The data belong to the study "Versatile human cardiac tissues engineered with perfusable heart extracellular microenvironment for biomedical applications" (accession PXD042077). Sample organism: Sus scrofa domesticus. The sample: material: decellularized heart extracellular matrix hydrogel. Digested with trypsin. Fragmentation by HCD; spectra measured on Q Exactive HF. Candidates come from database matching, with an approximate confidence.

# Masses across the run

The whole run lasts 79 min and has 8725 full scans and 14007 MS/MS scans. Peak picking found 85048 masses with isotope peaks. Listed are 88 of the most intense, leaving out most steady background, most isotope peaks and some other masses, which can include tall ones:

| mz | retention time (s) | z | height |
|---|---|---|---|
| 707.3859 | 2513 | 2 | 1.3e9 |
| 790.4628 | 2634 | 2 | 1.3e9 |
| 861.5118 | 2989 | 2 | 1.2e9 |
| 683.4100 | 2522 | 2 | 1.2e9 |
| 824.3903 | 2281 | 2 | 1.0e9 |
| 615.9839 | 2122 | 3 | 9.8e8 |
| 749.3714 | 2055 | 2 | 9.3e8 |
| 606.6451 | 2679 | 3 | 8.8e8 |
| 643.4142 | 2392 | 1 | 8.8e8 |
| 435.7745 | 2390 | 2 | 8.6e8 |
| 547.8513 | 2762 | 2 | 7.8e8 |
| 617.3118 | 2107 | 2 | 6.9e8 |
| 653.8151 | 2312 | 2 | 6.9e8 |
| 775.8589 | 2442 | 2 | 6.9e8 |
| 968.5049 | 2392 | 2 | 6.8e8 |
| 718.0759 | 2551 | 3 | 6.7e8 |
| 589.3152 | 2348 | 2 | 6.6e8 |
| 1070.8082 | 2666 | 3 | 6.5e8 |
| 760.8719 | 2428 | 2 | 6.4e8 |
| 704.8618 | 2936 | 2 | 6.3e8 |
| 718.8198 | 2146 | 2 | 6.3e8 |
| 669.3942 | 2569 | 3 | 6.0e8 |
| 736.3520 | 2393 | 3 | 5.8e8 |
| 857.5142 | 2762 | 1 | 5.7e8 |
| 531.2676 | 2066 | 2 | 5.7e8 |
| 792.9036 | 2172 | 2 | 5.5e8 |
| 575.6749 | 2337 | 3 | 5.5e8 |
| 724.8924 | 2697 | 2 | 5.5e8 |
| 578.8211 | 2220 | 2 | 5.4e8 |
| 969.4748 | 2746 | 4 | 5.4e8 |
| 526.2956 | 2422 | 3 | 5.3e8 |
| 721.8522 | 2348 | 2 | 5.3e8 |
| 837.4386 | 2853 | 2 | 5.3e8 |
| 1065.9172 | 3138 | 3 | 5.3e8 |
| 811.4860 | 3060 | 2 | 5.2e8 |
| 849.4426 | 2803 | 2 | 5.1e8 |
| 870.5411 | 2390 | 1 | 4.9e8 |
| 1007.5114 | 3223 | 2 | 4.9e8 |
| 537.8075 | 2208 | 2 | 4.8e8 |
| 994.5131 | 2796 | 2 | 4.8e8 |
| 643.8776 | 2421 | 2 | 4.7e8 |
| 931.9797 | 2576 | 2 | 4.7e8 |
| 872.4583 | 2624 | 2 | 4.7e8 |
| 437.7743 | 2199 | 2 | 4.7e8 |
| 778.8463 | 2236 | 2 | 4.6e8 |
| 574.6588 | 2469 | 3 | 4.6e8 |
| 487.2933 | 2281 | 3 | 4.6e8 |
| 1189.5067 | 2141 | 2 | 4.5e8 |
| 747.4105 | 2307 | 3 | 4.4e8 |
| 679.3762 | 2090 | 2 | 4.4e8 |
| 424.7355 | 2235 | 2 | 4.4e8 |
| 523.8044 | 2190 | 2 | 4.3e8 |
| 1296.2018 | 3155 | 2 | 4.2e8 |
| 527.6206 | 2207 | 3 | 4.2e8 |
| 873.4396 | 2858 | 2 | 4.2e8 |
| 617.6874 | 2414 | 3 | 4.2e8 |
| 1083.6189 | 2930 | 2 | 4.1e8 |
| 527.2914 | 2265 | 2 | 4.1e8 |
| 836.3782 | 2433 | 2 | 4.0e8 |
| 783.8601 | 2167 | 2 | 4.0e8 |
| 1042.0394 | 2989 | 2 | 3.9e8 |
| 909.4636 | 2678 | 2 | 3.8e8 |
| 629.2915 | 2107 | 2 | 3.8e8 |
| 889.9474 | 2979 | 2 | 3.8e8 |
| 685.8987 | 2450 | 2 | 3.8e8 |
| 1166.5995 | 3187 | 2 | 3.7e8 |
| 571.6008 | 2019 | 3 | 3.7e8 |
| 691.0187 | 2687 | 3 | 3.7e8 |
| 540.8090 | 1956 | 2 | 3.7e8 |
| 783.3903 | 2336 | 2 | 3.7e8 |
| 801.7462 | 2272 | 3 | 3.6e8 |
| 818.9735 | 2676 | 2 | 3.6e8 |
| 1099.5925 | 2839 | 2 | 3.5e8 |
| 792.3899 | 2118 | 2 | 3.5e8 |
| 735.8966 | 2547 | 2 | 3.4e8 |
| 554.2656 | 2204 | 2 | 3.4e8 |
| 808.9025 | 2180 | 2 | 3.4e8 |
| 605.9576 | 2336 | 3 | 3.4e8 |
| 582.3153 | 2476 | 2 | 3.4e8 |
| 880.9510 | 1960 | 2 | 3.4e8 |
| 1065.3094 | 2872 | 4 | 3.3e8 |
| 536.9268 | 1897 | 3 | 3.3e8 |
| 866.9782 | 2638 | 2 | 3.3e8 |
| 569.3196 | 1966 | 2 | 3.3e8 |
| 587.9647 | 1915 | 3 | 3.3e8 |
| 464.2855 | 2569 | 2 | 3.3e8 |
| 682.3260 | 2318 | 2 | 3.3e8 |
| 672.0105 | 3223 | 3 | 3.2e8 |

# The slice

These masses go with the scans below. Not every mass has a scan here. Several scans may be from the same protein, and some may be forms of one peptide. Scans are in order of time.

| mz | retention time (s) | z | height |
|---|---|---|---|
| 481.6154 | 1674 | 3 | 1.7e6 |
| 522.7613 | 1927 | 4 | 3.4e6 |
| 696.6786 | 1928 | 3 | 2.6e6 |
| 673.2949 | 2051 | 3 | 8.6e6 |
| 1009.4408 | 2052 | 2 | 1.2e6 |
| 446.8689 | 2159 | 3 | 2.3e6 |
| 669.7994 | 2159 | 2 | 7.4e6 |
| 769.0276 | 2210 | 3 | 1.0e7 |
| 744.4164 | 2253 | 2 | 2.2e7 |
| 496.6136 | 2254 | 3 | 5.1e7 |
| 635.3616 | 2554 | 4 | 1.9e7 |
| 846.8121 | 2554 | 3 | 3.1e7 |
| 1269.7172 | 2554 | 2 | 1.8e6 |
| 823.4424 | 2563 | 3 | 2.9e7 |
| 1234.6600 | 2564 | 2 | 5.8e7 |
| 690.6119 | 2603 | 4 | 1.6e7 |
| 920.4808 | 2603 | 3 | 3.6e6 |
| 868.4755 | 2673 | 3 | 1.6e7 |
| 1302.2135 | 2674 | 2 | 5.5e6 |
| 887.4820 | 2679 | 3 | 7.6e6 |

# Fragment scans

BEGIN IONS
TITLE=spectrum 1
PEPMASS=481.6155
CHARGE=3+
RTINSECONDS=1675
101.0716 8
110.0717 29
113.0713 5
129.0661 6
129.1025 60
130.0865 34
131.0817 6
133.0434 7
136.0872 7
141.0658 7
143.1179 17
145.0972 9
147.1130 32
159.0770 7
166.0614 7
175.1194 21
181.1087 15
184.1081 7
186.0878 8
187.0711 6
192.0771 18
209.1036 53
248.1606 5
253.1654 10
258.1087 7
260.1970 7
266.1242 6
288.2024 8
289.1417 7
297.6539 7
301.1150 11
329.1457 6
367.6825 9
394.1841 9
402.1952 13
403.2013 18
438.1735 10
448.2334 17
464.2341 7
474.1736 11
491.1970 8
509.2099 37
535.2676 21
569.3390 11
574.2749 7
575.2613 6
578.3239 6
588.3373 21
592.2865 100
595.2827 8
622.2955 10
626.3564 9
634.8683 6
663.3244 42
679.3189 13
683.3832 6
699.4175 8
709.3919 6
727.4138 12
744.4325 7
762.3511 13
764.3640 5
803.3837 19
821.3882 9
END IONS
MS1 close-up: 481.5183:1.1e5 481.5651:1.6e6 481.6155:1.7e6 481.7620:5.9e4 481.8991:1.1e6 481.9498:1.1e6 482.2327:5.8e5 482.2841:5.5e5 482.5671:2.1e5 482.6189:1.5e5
Peak identities:
| m/z | ion |
|---|---|
| 147.1130 | y1 |
| 260.1970 | y2 |
| 588.3373 | y6 |
| 569.3390 | b4 |
| 626.3564 | b5 |
| 727.4138 | b6 |
| 129.1025 | y1-18 |
| 130.0865 | y1-17 |
| 699.4175 | y7-17 |
| 578.3239 | y11-18^2 |
| 253.1654 | b2-17 |
| 709.3919 | b6-18 |
Sequence: IRIE[Carbamidomethyl]GTKGEAALK
Posterior probability: 25%
Not ruled out: [Carbamidomethyl]-IRIEGTKGEAALK - 20%
Protein: Titin (A0A8D0P1X1), if the peptide is right

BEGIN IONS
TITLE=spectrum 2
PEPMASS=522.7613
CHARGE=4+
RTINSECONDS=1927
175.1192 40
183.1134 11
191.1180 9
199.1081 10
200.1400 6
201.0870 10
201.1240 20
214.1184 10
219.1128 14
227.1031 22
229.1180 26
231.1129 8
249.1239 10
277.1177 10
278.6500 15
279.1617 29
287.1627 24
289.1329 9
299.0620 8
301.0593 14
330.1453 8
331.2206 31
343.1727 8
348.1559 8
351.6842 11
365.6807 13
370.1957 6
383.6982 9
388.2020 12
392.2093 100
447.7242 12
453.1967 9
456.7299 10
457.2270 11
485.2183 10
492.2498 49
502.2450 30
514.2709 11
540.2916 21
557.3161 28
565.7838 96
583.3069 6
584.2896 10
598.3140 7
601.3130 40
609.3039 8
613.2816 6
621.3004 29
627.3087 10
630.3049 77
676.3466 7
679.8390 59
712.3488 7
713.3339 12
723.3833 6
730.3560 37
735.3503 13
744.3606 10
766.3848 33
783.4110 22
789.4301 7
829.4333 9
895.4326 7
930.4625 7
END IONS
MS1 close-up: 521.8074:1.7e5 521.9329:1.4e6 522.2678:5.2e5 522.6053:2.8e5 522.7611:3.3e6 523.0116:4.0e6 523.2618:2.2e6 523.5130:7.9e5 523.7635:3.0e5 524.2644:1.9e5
Peak identities:
| m/z | ion |
|---|---|
| 175.1192 | y1 |
| 331.2206 | y2 |
| 557.3161 | y4 |
| 279.1617 | y4^2 |
| 783.4110 | y6 |
| 392.2093 | y6^2 |
| 456.7299 | y7^2 |
| 492.2498 | y8^2 |
| 565.7838 | y9^2 |
| 630.3049 | y10^2 |
| 679.8390 | y11^2 |
| 744.3606 | y12^2 |
| 289.1329 | b2 |
| 388.2020 | b3 |
| 502.2450 | b4 |
| 601.3130 | b5 |
| 730.3560 | b6 |
| 365.6807 | b6^2 |
| 540.2916 | y4-17 |
| 766.3848 | y6-17 |
| 383.6982 | y6-17^2 |
| 895.4326 | y7-17 |
| 447.7242 | y7-18^2 |
| 621.3004 | y10-18^2 |
| 735.3503 | y12-18^2 |
| 485.2183 | b4-17 |
| 583.3069 | b5-18 |
| 584.2896 | b5-17 |
| 712.3488 | b6-18 |
| 713.3339 | b6-17 |
| 191.1180 | int(FA-28) |
| 199.1081 | int(EP-28) |
| 201.0870 | int(AE) |
| 201.1240 | int(VE-28) |
| 214.1184 | int(VN) |
| 219.1128 | int(FA) |
| 227.1031 | int(EP) |
| 229.1180 | int(VE) |
| 249.1239 | int(EF-28) |
| 277.1177 | int(EF) |
| 330.1453 | int(EFA-18) |
| 348.1559 | int(EFA) |
| 453.1967 | int(EPEP) |
| 457.2270 | int(VEVE) |
| 609.3039 | int(PEPER) |
Sequence: C[Carbamidomethyl]KVNVEVEFAEPEPERR
Posterior probability: 99%
Protein: Titin (A0A8D0P1X1)

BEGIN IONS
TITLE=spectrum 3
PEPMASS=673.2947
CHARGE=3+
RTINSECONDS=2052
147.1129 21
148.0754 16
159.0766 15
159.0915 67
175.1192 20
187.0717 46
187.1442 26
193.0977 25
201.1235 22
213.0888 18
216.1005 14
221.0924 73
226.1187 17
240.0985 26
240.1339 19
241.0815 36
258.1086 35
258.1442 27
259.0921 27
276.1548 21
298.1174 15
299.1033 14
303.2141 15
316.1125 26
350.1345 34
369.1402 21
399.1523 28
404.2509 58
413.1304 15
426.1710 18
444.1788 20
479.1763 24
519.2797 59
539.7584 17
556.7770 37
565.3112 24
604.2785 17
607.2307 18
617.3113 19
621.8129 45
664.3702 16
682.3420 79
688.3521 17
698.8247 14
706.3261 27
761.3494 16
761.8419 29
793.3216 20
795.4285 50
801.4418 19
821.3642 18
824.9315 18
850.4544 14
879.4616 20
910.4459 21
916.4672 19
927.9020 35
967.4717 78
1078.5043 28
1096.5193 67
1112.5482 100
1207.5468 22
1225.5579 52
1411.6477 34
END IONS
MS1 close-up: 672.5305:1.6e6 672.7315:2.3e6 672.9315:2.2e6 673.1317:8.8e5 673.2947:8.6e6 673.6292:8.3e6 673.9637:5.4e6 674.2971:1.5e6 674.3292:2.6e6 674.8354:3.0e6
Peak identities:
| m/z | ion |
|---|---|
| 147.1129 | y1 |
| 276.1548 | y2 |
| 404.2509 | y3 |
| 519.2797 | y4 |
| 682.3420 | y5 |
| 795.4285 | y6 |
| 910.4459 | y7 |
| 967.4717 | y8 |
| 1096.5193 | y9 |
| 1225.5579 | y10 |
| 1411.6477 | y11 |
| 706.3261 | y11^2 |
| 927.9020 | y15^2 |
| 221.0924 | b2 |
| 350.1345 | b3 |
| 479.1763 | b4 |
| 607.2307 | b5 |
| 793.3216 | b6 |
| 258.1442 | y2-18 |
| 1078.5043 | y9-18 |
| 539.7584 | y9-18^2 |
| 1207.5468 | y10-18 |
| 604.2785 | y10-18^2 |
| 761.3494 | y12-18^2 |
| 761.8419 | y12-17^2 |
| 193.0977 | a2 |
| 159.0766 | int(GQ[Deamidated]-28) |
| 187.0717 | int(GQ[Deamidated]) |
| 240.0985 | int(EQ-18) |
| 241.0815 | int(Q[Deamidated]E-18) |
| 258.1086 | int(EQ) |
| 259.0921 | int(Q[Deamidated]E) |
| 316.1125 | int(GQ[Deamidated]E) |
| 159.0915 | W immonium |
Sequence: YGQ[Deamidated]EQWEEGDLYDKEK
Posterior probability: 98%
Protein: Titin (A0A8D0P1X1)

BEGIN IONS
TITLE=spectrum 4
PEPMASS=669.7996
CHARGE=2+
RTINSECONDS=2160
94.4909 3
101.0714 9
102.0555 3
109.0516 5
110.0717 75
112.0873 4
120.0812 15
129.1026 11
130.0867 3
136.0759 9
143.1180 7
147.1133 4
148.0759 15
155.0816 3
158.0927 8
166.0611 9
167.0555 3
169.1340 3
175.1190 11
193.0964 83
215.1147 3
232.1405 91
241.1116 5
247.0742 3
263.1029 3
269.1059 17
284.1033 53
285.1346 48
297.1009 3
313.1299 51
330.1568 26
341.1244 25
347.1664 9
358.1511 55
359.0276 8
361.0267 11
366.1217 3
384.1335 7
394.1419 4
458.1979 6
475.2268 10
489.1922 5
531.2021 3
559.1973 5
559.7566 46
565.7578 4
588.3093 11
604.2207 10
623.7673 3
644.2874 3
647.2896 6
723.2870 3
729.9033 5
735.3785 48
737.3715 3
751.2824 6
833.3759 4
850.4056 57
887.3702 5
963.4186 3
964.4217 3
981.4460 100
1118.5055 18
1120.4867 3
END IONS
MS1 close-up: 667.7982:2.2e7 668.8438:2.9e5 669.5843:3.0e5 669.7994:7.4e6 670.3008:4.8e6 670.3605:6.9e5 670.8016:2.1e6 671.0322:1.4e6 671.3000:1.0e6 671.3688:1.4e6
Peak identities:
| m/z | ion |
|---|---|
| 175.1190 | y1 |
| 232.1405 | y2 |
| 347.1664 | y3 |
| 475.2268 | y4 |
| 588.3093 | y5 |
| 735.3785 | y6 |
| 850.4056 | y7 |
| 981.4460 | y8 |
| 1118.5055 | y9 |
| 559.7566 | y9^2 |
| 358.1511 | b2 |
| 489.1922 | b3 |
| 604.2207 | b4 |
| 751.2824 | b5 |
| 158.0927 | y1-17 |
| 215.1147 | y2-17 |
| 458.1979 | y4-17 |
| 833.3759 | y7-17 |
| 964.4217 | y8-17 |
| 193.0964 | a1 |
| 330.1568 | a2 |
| 723.2870 | a5 |
| 241.1116 | int(HM-28) |
| 247.0742 | int(MD) |
| 263.1029 | int(DF) |
| 269.1059 | int(HM) |
| 384.1335 | int(HMD) |
| 394.1419 | int(MDF) |
| 531.2021 | int(HMDF) |
| 101.0714 | Q immonium |
| 110.0717 | H immonium |
| 112.0873 | R-17 immonium |
| 120.0812 | F immonium |
| 136.0759 | Y immonium |
Sequence: [Carbamidomethyl]-YHMDFLQDGR
Posterior probability: 85%
Protein: Titin (A0A8D0P1X1)

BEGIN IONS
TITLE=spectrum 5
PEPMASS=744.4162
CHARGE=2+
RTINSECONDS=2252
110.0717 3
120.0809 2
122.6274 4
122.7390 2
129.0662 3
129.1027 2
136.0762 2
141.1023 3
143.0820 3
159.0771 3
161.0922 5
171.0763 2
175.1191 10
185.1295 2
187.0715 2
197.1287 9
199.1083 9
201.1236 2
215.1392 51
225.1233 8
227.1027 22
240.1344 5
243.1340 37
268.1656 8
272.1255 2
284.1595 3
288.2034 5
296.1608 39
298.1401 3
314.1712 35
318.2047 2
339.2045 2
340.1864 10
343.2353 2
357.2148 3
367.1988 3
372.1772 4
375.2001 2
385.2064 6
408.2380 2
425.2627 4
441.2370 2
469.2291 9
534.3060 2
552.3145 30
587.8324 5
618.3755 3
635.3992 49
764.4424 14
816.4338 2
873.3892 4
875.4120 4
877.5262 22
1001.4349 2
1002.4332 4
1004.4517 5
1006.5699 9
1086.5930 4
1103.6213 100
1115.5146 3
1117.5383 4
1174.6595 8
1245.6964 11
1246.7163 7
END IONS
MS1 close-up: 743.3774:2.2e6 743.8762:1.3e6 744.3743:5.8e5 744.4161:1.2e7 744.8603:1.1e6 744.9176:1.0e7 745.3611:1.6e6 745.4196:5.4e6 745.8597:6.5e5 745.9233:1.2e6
Peak identities:
| m/z | ion |
|---|---|
| 175.1191 | y1 |
| 288.2034 | y2 |
| 425.2627 | y3 |
| 635.3992 | y5 |
| 764.4424 | y6 |
| 877.5262 | y7 |
| 1006.5699 | y8 |
| 1103.6213 | y9 |
| 552.3145 | y9^2 |
| 1174.6595 | y10 |
| 587.8324 | y10^2 |
| 1245.6964 | y11 |
| 243.1340 | b2 |
| 314.1712 | b3 |
| 385.2064 | b4 |
| 408.2380 | y3-17 |
| 618.3755 | y5-17 |
| 1086.5930 | y9-17 |
| 225.1233 | b2-18 |
| 296.1608 | b3-18 |
| 367.1988 | b4-18 |
| 215.1392 | a2 |
| 357.2148 | a4 |
| 143.0820 | int(AA) |
| 185.1295 | int(IA) |
| 199.1083 | int(PE-28) |
| 227.1027 | int(PE) |
| 240.1344 | int(AAP) |
| 298.1401 | int(APE) |
| 340.1864 | int(PEL) |
| 469.2291 | int(PELE) |
| 110.0717 | H immonium |
Sequence: EIAAPELEPLHLR
Posterior probability: 99%
Protein: Titin (A0A8D0P1X1)
Apparently also in the isolation window: IEELEEEIEAER [z=2] - b3 372.1772, y3 375.2001, y7 875.4120, y8 1004.4517, y9 1117.5383

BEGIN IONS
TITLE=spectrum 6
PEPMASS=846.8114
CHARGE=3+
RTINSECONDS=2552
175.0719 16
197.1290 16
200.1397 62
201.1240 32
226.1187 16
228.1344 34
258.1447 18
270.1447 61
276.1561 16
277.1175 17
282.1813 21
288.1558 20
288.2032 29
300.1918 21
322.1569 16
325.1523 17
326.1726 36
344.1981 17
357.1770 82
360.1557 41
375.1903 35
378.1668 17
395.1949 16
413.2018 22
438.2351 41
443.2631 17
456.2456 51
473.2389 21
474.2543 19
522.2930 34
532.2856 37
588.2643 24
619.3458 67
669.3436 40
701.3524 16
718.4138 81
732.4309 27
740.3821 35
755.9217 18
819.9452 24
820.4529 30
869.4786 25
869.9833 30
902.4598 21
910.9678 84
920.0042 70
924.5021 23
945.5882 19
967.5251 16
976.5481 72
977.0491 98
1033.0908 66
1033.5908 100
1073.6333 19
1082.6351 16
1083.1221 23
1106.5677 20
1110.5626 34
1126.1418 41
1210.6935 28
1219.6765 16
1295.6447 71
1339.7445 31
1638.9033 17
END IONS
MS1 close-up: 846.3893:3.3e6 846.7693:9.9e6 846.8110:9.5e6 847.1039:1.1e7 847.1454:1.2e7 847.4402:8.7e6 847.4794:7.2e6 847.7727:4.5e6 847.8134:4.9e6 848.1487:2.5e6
Peak identities:
| m/z | ion |
|---|---|
| 276.1561 | y2 |
| 522.2930 | y4 |
| 718.4138 | y6 |
| 945.5882 | y8 |
| 1073.6333 | y9 |
| 1210.6935 | y10 |
| 1339.7445 | y11 |
| 1638.9033 | y14 |
| 819.9452 | y14^2 |
| 869.4786 | y15^2 |
| 920.0042 | y16^2 |
| 976.5481 | y17^2 |
| 1033.0908 | y18^2 |
| 1082.6351 | y19^2 |
| 1126.1418 | y20^2 |
| 175.0719 | b2 |
| 288.1558 | b3 |
| 375.1903 | b4 |
| 474.2543 | b5 |
| 258.1447 | y2-18 |
| 270.1447 | b3-18 |
| 357.1770 | b4-18 |
| 456.2456 | b5-18 |
| 282.1813 | int(ISV-18) |
| 300.1918 | int(ISV) |
| 344.1981 | int(PVF) |
| 443.2631 | int(PVFV) |
| 820.4529 | y14^2 iso1 |
| 869.9833 | y15^2 iso1 |
| 977.0491 | y17^2 iso1 |
| 1033.5908 | y18^2 iso1 |
Sequence: SSISVILTVEAVEHQVKPVFVEK
Posterior probability: 99%
Protein: Titin (A0A8D0P1X1)
Apparently also in the isolation window: NLFETLPLDSIGQGEALAHGNVSR [z=3] - b2 228.1344, y5 532.2856, y6 669.3436, y7 740.3821, y9 924.5021, y11 1110.5626, y13 1295.6447

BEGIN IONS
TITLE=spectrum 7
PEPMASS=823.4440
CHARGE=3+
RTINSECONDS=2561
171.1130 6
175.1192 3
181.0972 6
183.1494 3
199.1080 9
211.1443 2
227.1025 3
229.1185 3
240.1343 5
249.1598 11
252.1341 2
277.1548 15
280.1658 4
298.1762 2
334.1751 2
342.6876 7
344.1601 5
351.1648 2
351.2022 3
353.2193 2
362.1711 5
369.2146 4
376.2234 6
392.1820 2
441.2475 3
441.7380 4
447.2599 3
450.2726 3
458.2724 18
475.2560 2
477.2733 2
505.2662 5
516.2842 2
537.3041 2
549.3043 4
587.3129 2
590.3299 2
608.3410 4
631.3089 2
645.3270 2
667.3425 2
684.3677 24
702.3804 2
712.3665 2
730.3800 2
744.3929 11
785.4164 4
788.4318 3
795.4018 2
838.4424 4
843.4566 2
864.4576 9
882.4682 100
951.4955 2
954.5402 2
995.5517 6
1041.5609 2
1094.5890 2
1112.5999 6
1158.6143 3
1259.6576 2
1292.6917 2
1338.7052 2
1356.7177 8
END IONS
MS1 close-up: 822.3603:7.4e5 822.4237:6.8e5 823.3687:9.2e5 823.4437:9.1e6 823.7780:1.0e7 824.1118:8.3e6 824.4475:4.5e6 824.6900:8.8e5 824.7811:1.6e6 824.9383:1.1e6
Peak identities:
| m/z | ion |
|---|---|
| 175.1192 | y1 |
| 458.2724 | y4 |
| 587.3129 | y5 |
| 684.3677 | y6 |
| 342.6876 | y6^2 |
| 785.4164 | y7 |
| 882.4682 | y8 |
| 441.7380 | y8^2 |
| 995.5517 | y9 |
| 1158.6143 | y10 |
| 1259.6576 | y11 |
| 1356.7177 | y12 |
| 277.1548 | b2 |
| 376.2234 | b3 |
| 505.2662 | b4 |
| 744.3929 | b7 |
| 1041.5609 | b10 |
| 1112.5999 | b11 |
| 441.2475 | y4-17 |
| 667.3425 | y6-17 |
| 334.1751 | y6-17^2 |
| 864.4576 | y8-18 |
| 1338.7052 | y12-18 |
| 1094.5890 | b11-18 |
| 1292.6917 | b13-18 |
| 249.1598 | a2 |
| 477.2733 | a4 |
| 171.1130 | int(PT-28) |
| 181.0972 | int(PT-18) |
| 183.1494 | int(PL-28) |
| 199.1080 | int(PT) |
| 211.1443 | int(PL) |
| 227.1025 | int(EP) |
| 229.1185 | int(VE) |
| 240.1343 | int(PAA) |
| 280.1658 | int(PLS-18) |
| 298.1762 | int(PLS) |
| 344.1601 | int(PTY-18) |
| 353.2193 | int(AAPL) |
| 362.1711 | int(PTY) |
| 369.2146 | int(APLS) |
| 392.1820 | int(YVE) |
| 450.2726 | int(PAAPL) |
| 475.2560 | int(PTYI) |
| 537.3041 | int(PAAPLS) |
Sequence: LYVEPAAPLSAPTYIPTPEPVSR
Posterior probability: 99%
Protein: Titin (A0A8D0P1X1)

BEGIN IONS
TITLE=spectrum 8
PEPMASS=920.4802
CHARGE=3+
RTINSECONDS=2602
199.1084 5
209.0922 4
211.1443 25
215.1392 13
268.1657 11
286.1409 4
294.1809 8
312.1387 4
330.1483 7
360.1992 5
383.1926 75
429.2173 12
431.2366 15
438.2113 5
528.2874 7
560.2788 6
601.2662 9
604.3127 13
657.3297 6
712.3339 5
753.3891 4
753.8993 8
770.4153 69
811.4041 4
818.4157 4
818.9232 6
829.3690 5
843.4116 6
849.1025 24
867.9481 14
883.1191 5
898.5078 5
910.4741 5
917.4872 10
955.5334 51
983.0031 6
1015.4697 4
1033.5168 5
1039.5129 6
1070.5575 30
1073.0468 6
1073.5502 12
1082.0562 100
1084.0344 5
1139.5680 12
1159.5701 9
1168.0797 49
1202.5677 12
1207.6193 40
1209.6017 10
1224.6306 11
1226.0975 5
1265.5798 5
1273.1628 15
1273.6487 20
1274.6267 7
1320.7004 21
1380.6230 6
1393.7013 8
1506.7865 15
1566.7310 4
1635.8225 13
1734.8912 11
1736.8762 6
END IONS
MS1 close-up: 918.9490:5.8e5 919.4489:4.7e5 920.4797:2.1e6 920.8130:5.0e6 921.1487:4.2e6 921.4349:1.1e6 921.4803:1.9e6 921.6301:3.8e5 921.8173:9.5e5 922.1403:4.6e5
Peak identities:
| m/z | ion |
|---|---|
| 360.1992 | y3 |
| 431.2366 | y4 |
| 560.2788 | y5 |
| 770.4153 | y7 |
| 898.5078 | y8 |
| 955.5334 | y9 |
| 1070.5575 | y10 |
| 1207.6193 | y11 |
| 604.3127 | y11^2 |
| 1320.7004 | y12 |
| 1506.7865 | y13 |
| 753.8993 | y13^2 |
| 1635.8225 | y14 |
| 818.4157 | y14^2 |
| 1734.8912 | y15 |
| 867.9481 | y15^2 |
| 917.4872 | y16^2 |
| 983.0031 | y17^2 |
| 1082.0562 | y19^2 |
| 1139.5680 | y20^2 |
| 1168.0797 | y21^2 |
| 1224.6306 | y22^2 |
| 849.1025 | y23^3 |
| 215.1392 | b2 |
| 753.3891 | y7-17 |
| 1073.0468 | y19-18^2 |
| 1073.5502 | y19-17^2 |
| 1159.5701 | y21-17^2 |
| 294.1809 | b3-18 |
| 199.1084 | int(TP) |
| 211.1443 | int(PI) |
| 268.1657 | int(PIG) |
| 286.1409 | int(IGD) |
| 312.1387 | int(PTM-18) |
| 330.1483 | int(PTM) |
| 383.1926 | int(PIGD) |
| 429.2173 | int(PTMV) |
| 438.2113 | int(HDGK) |
| 528.2874 | int(PTMVV) |
| 657.3297 | int(PTMVVE) |
| 818.9232 | y14^2 iso1 |
Sequence: LTPIGDPTMVVEWLHDGKPLEAANR
Posterior probability: 99%
Protein: Titin (A0A8D0P1X1)

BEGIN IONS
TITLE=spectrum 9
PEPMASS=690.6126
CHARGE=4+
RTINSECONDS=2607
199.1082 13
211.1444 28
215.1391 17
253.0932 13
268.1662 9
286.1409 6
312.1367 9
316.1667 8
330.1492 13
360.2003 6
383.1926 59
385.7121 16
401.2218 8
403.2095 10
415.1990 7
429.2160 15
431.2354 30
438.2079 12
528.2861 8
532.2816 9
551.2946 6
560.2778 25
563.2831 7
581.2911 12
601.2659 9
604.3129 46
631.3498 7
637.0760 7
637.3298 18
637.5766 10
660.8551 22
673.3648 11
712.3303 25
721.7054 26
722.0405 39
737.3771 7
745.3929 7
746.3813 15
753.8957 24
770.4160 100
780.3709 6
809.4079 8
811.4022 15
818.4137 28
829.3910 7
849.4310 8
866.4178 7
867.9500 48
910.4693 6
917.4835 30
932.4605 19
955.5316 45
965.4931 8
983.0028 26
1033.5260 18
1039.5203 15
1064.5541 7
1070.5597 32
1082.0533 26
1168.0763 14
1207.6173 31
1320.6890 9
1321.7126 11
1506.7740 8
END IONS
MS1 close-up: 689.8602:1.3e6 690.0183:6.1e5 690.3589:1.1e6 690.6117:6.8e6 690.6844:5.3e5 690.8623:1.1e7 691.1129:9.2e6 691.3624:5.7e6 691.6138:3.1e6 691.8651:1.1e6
The same neutral mass as scan 8, in a different charge state and at about the same time. Recurring here: scan 8's y13, y13^2, y14^2, y15^2, y16^2, y17^2, y19^2 and y21^2.
Peak identities:
| m/z | ion |
|---|---|
| 360.2003 | y3 |
| 431.2354 | y4 |
| 560.2778 | y5 |
| 673.3648 | y6 |
| 770.4160 | y7 |
| 385.7121 | y7^2 |
| 955.5316 | y9 |
| 1070.5597 | y10 |
| 1207.6173 | y11 |
| 604.3129 | y11^2 |
| 403.2095 | y11^3 |
| 660.8551 | y12^2 |
| 1506.7740 | y13 |
| 753.8957 | y13^2 |
| 818.4137 | y14^2 |
| 867.9500 | y15^2 |
| 917.4835 | y16^2 |
| 983.0028 | y17^2 |
| 1033.5260 | y18^2 |
| 1082.0533 | y19^2 |
| 721.7054 | y19^3 |
| 1168.0763 | y21^2 |
| 637.0760 | y23^4 |
| 215.1391 | b2 |
| 809.4079 | y14-18^2 |
| 199.1082 | int(TP) |
| 211.1444 | int(PI) |
| 253.0932 | int(HD) |
| 268.1662 | int(PIG) |
| 286.1409 | int(IGD) |
| 312.1367 | int(PTM-18) |
| 330.1492 | int(PTM) |
| 383.1926 | int(PIGD) |
| 415.1990 | int(VEW) |
| 429.2160 | int(EWL) |
| 438.2079 | int(HDGK) |
| 528.2861 | int(PTMVV) |
| 581.2911 | int(PIGDPT) |
| 637.3298 | y23^4 iso1 |
| 637.5766 | y23^4 iso2 |
| 722.0405 | y19^3 iso1 |
Sequence: LTPIGDPTMVVEWLHDGKPLEAANR
Posterior probability: 99%
Protein: Titin (A0A8D0P1X1)
Apparently also in the isolation window: VSFLWDVGSGVGR [z=2] - y6 532.2816, y7 631.3498, y8 746.3813, y9 932.4605

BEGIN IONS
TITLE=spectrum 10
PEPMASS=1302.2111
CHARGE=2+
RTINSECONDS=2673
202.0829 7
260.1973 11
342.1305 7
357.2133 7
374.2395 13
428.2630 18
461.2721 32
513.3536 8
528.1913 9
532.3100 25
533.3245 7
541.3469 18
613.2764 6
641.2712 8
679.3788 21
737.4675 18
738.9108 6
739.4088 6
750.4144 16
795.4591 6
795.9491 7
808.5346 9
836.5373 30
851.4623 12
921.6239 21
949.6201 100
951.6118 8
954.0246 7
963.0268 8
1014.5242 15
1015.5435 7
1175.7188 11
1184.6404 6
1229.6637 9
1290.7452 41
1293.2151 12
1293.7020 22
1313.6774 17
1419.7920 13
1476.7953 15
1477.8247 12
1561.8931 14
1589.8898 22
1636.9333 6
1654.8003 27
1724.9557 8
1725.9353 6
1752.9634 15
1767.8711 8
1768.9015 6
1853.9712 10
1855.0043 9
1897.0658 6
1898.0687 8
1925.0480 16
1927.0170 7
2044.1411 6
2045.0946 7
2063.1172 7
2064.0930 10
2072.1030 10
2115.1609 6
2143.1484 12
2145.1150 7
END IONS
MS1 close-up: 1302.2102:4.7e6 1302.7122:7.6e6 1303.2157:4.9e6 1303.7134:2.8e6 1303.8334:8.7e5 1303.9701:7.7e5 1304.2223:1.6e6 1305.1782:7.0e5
Peak identities:
| m/z | ion |
|---|---|
| 260.1973 | y2 |
| 374.2395 | y3 |
| 461.2721 | y4 |
| 532.3100 | y5 |
| 679.3788 | y6 |
| 750.4144 | y7 |
| 851.4623 | y8 |
| 1014.5242 | y9 |
| 1184.6404 | y11 |
| 1313.6774 | y12 |
| 1654.8003 | y15 |
| 1767.8711 | y16 |
| 428.2630 | b4 |
| 541.3469 | b5 |
| 737.4675 | b7 |
| 836.5373 | b8 |
| 949.6201 | b9 |
| 1175.7188 | b11 |
| 1290.7452 | b12 |
| 1419.7920 | b13 |
| 1476.7953 | b14 |
| 738.9108 | b14^2 |
| 1589.8898 | b15 |
| 795.4591 | b15^2 |
| 1752.9634 | b16 |
| 1925.0480 | b18 |
| 963.0268 | b18^2 |
| 2072.1030 | b19 |
| 2143.1484 | b20 |
| 357.2133 | y3-17 |
| 954.0246 | b18-18^2 |
| 513.3536 | a5 |
| 921.6239 | a9 |
| 1561.8931 | a15 |
| 1724.9557 | a16 |
| 2115.1609 | a20 |
| 1293.2151 | precursor-18^2 |
| 1293.7020 | precursor-17^2 |
| 202.0829 | int(SN) |
| 342.1305 | int(PED) |
| 528.1913 | int(PEDEG) |
| 739.4088 | b14^2 iso1 |
Sequence: ASLRIPVVLPEDEGIYTAFASNIK
Posterior probability: 99%
Protein: Titin (A0A8D0P1X1)

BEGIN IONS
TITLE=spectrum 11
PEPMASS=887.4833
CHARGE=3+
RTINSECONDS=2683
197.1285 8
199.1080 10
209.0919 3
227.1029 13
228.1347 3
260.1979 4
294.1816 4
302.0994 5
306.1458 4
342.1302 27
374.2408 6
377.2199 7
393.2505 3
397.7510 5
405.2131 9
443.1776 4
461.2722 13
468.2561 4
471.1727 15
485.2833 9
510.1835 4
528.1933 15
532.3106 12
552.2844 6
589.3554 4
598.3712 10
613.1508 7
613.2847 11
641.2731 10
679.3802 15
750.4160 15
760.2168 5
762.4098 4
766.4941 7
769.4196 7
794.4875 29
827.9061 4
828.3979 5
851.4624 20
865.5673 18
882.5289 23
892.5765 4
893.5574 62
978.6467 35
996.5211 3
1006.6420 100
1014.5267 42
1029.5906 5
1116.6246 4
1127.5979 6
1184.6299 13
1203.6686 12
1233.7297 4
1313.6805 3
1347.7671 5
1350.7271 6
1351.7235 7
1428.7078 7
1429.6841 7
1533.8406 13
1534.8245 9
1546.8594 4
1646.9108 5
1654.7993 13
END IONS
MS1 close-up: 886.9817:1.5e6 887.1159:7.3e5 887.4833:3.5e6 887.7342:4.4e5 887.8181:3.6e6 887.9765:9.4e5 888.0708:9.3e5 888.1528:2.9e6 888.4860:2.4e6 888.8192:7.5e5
Relative to scan 10, this peptide measures about 57.02 Da heavier. Recurring here: scan 10's y5, y6, y7, y8, y9, y11, y12 and y15. Shifted by that mass: scan 10's b4 to 485.2833, b5 to 598.3712, b7 to 794.4875, b8 to 893.5574, b9 to 1006.6420.
Peak identities:
| m/z | ion |
|---|---|
| 260.1979 | y2 |
| 374.2408 | y3 |
| 461.2722 | y4 |
| 532.3106 | y5 |
| 679.3802 | y6 |
| 750.4160 | y7 |
| 851.4624 | y8 |
| 1014.5267 | y9 |
| 1184.6299 | y11 |
| 1313.6805 | y12 |
| 1428.7078 | y13 |
| 1654.7993 | y15 |
| 827.9061 | y15^2 |
| 485.2833 | b4 |
| 598.3712 | b5 |
| 794.4875 | b7 |
| 397.7510 | b7^2 |
| 893.5574 | b8 |
| 1006.6420 | b9 |
| 1347.7671 | b12 |
| 1533.8406 | b14 |
| 1646.9108 | b15 |
| 996.5211 | y9-18 |
| 468.2561 | b4-17 |
| 766.4941 | a7 |
| 865.5673 | a8 |
| 978.6467 | a9 |
| 197.1285 | int(PV) |
| 199.1080 | int(PE-28) |
| 209.0919 | int(PE-18) |
| 227.1029 | int(PE) |
| 228.1347 | int(NI) |
| 302.0994 | int(DEG) |
| 306.1458 | int(FAS) |
| 342.1302 | int(PED) |
| 471.1727 | int(PEDE) |
| 528.1933 | int(PEDEG) |
Sequence: [Carbamidomethyl]-ASLRIPVVLPEDEGIYTAFASNIK
Posterior probability: 70%
Protein: Titin (A0A8D0P1X1), if the peptide is right

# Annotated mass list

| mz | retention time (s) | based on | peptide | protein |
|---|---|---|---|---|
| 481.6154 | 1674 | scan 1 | IRIE[Carbamidomethyl]GTKGEAALK (only a guess) | Titin (A0A8D0P1X1), if the peptide is right |
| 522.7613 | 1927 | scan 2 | C[Carbamidomethyl]KVNVEVEFAEPEPERR | Titin (A0A8D0P1X1) |
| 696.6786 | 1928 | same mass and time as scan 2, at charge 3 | C[Carbamidomethyl]KVNVEVEFAEPEPERR | Titin (A0A8D0P1X1) |
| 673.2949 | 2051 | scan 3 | YGQ[Deamidated]EQWEEGDLYDKEK | Titin (A0A8D0P1X1) |
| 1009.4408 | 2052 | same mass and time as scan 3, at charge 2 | YGQ[Deamidated]EQWEEGDLYDKEK | Titin (A0A8D0P1X1) |
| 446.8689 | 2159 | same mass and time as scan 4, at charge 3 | [Carbamidomethyl]-YHMDFLQDGR | Titin (A0A8D0P1X1) |
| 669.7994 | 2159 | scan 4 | [Carbamidomethyl]-YHMDFLQDGR | Titin (A0A8D0P1X1) |
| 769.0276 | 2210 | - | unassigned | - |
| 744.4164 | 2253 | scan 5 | EIAAPELEPLHLR | Titin (A0A8D0P1X1) |
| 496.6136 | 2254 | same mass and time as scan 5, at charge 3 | EIAAPELEPLHLR | Titin (A0A8D0P1X1) |
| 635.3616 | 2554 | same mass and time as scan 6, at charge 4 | SSISVILTVEAVEHQVKPVFVEK | Titin (A0A8D0P1X1) |
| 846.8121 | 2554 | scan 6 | SSISVILTVEAVEHQVKPVFVEK | Titin (A0A8D0P1X1) |
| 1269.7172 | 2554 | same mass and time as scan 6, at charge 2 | SSISVILTVEAVEHQVKPVFVEK | Titin (A0A8D0P1X1) |
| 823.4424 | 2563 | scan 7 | LYVEPAAPLSAPTYIPTPEPVSR | Titin (A0A8D0P1X1) |
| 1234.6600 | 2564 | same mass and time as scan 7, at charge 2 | LYVEPAAPLSAPTYIPTPEPVSR | Titin (A0A8D0P1X1) |
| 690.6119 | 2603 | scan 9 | LTPIGDPTMVVEWLHDGKPLEAANR | Titin (A0A8D0P1X1) |
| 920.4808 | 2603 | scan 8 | LTPIGDPTMVVEWLHDGKPLEAANR | Titin (A0A8D0P1X1) |
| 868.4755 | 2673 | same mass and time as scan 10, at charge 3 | ASLRIPVVLPEDEGIYTAFASNIK | Titin (A0A8D0P1X1) |
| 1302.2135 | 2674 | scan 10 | ASLRIPVVLPEDEGIYTAFASNIK | Titin (A0A8D0P1X1) |
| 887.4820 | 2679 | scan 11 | [Carbamidomethyl]-ASLRIPVVLPEDEGIYTAFASNIK (uncertain) | Titin (A0A8D0P1X1), if the peptide is right |

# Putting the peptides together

- Scans 2, 3, 4, 5, 6, 7, 8, 9 and 10: 8 peptides of Titin (A0A8D0P1X1). These scans cover residues 1292-1325, 1334-1356, 1489-1511, 1593-1609, 1621-1649 and 1676-1700 of its 27034 residues. Scans 1 and 11 may belong here too.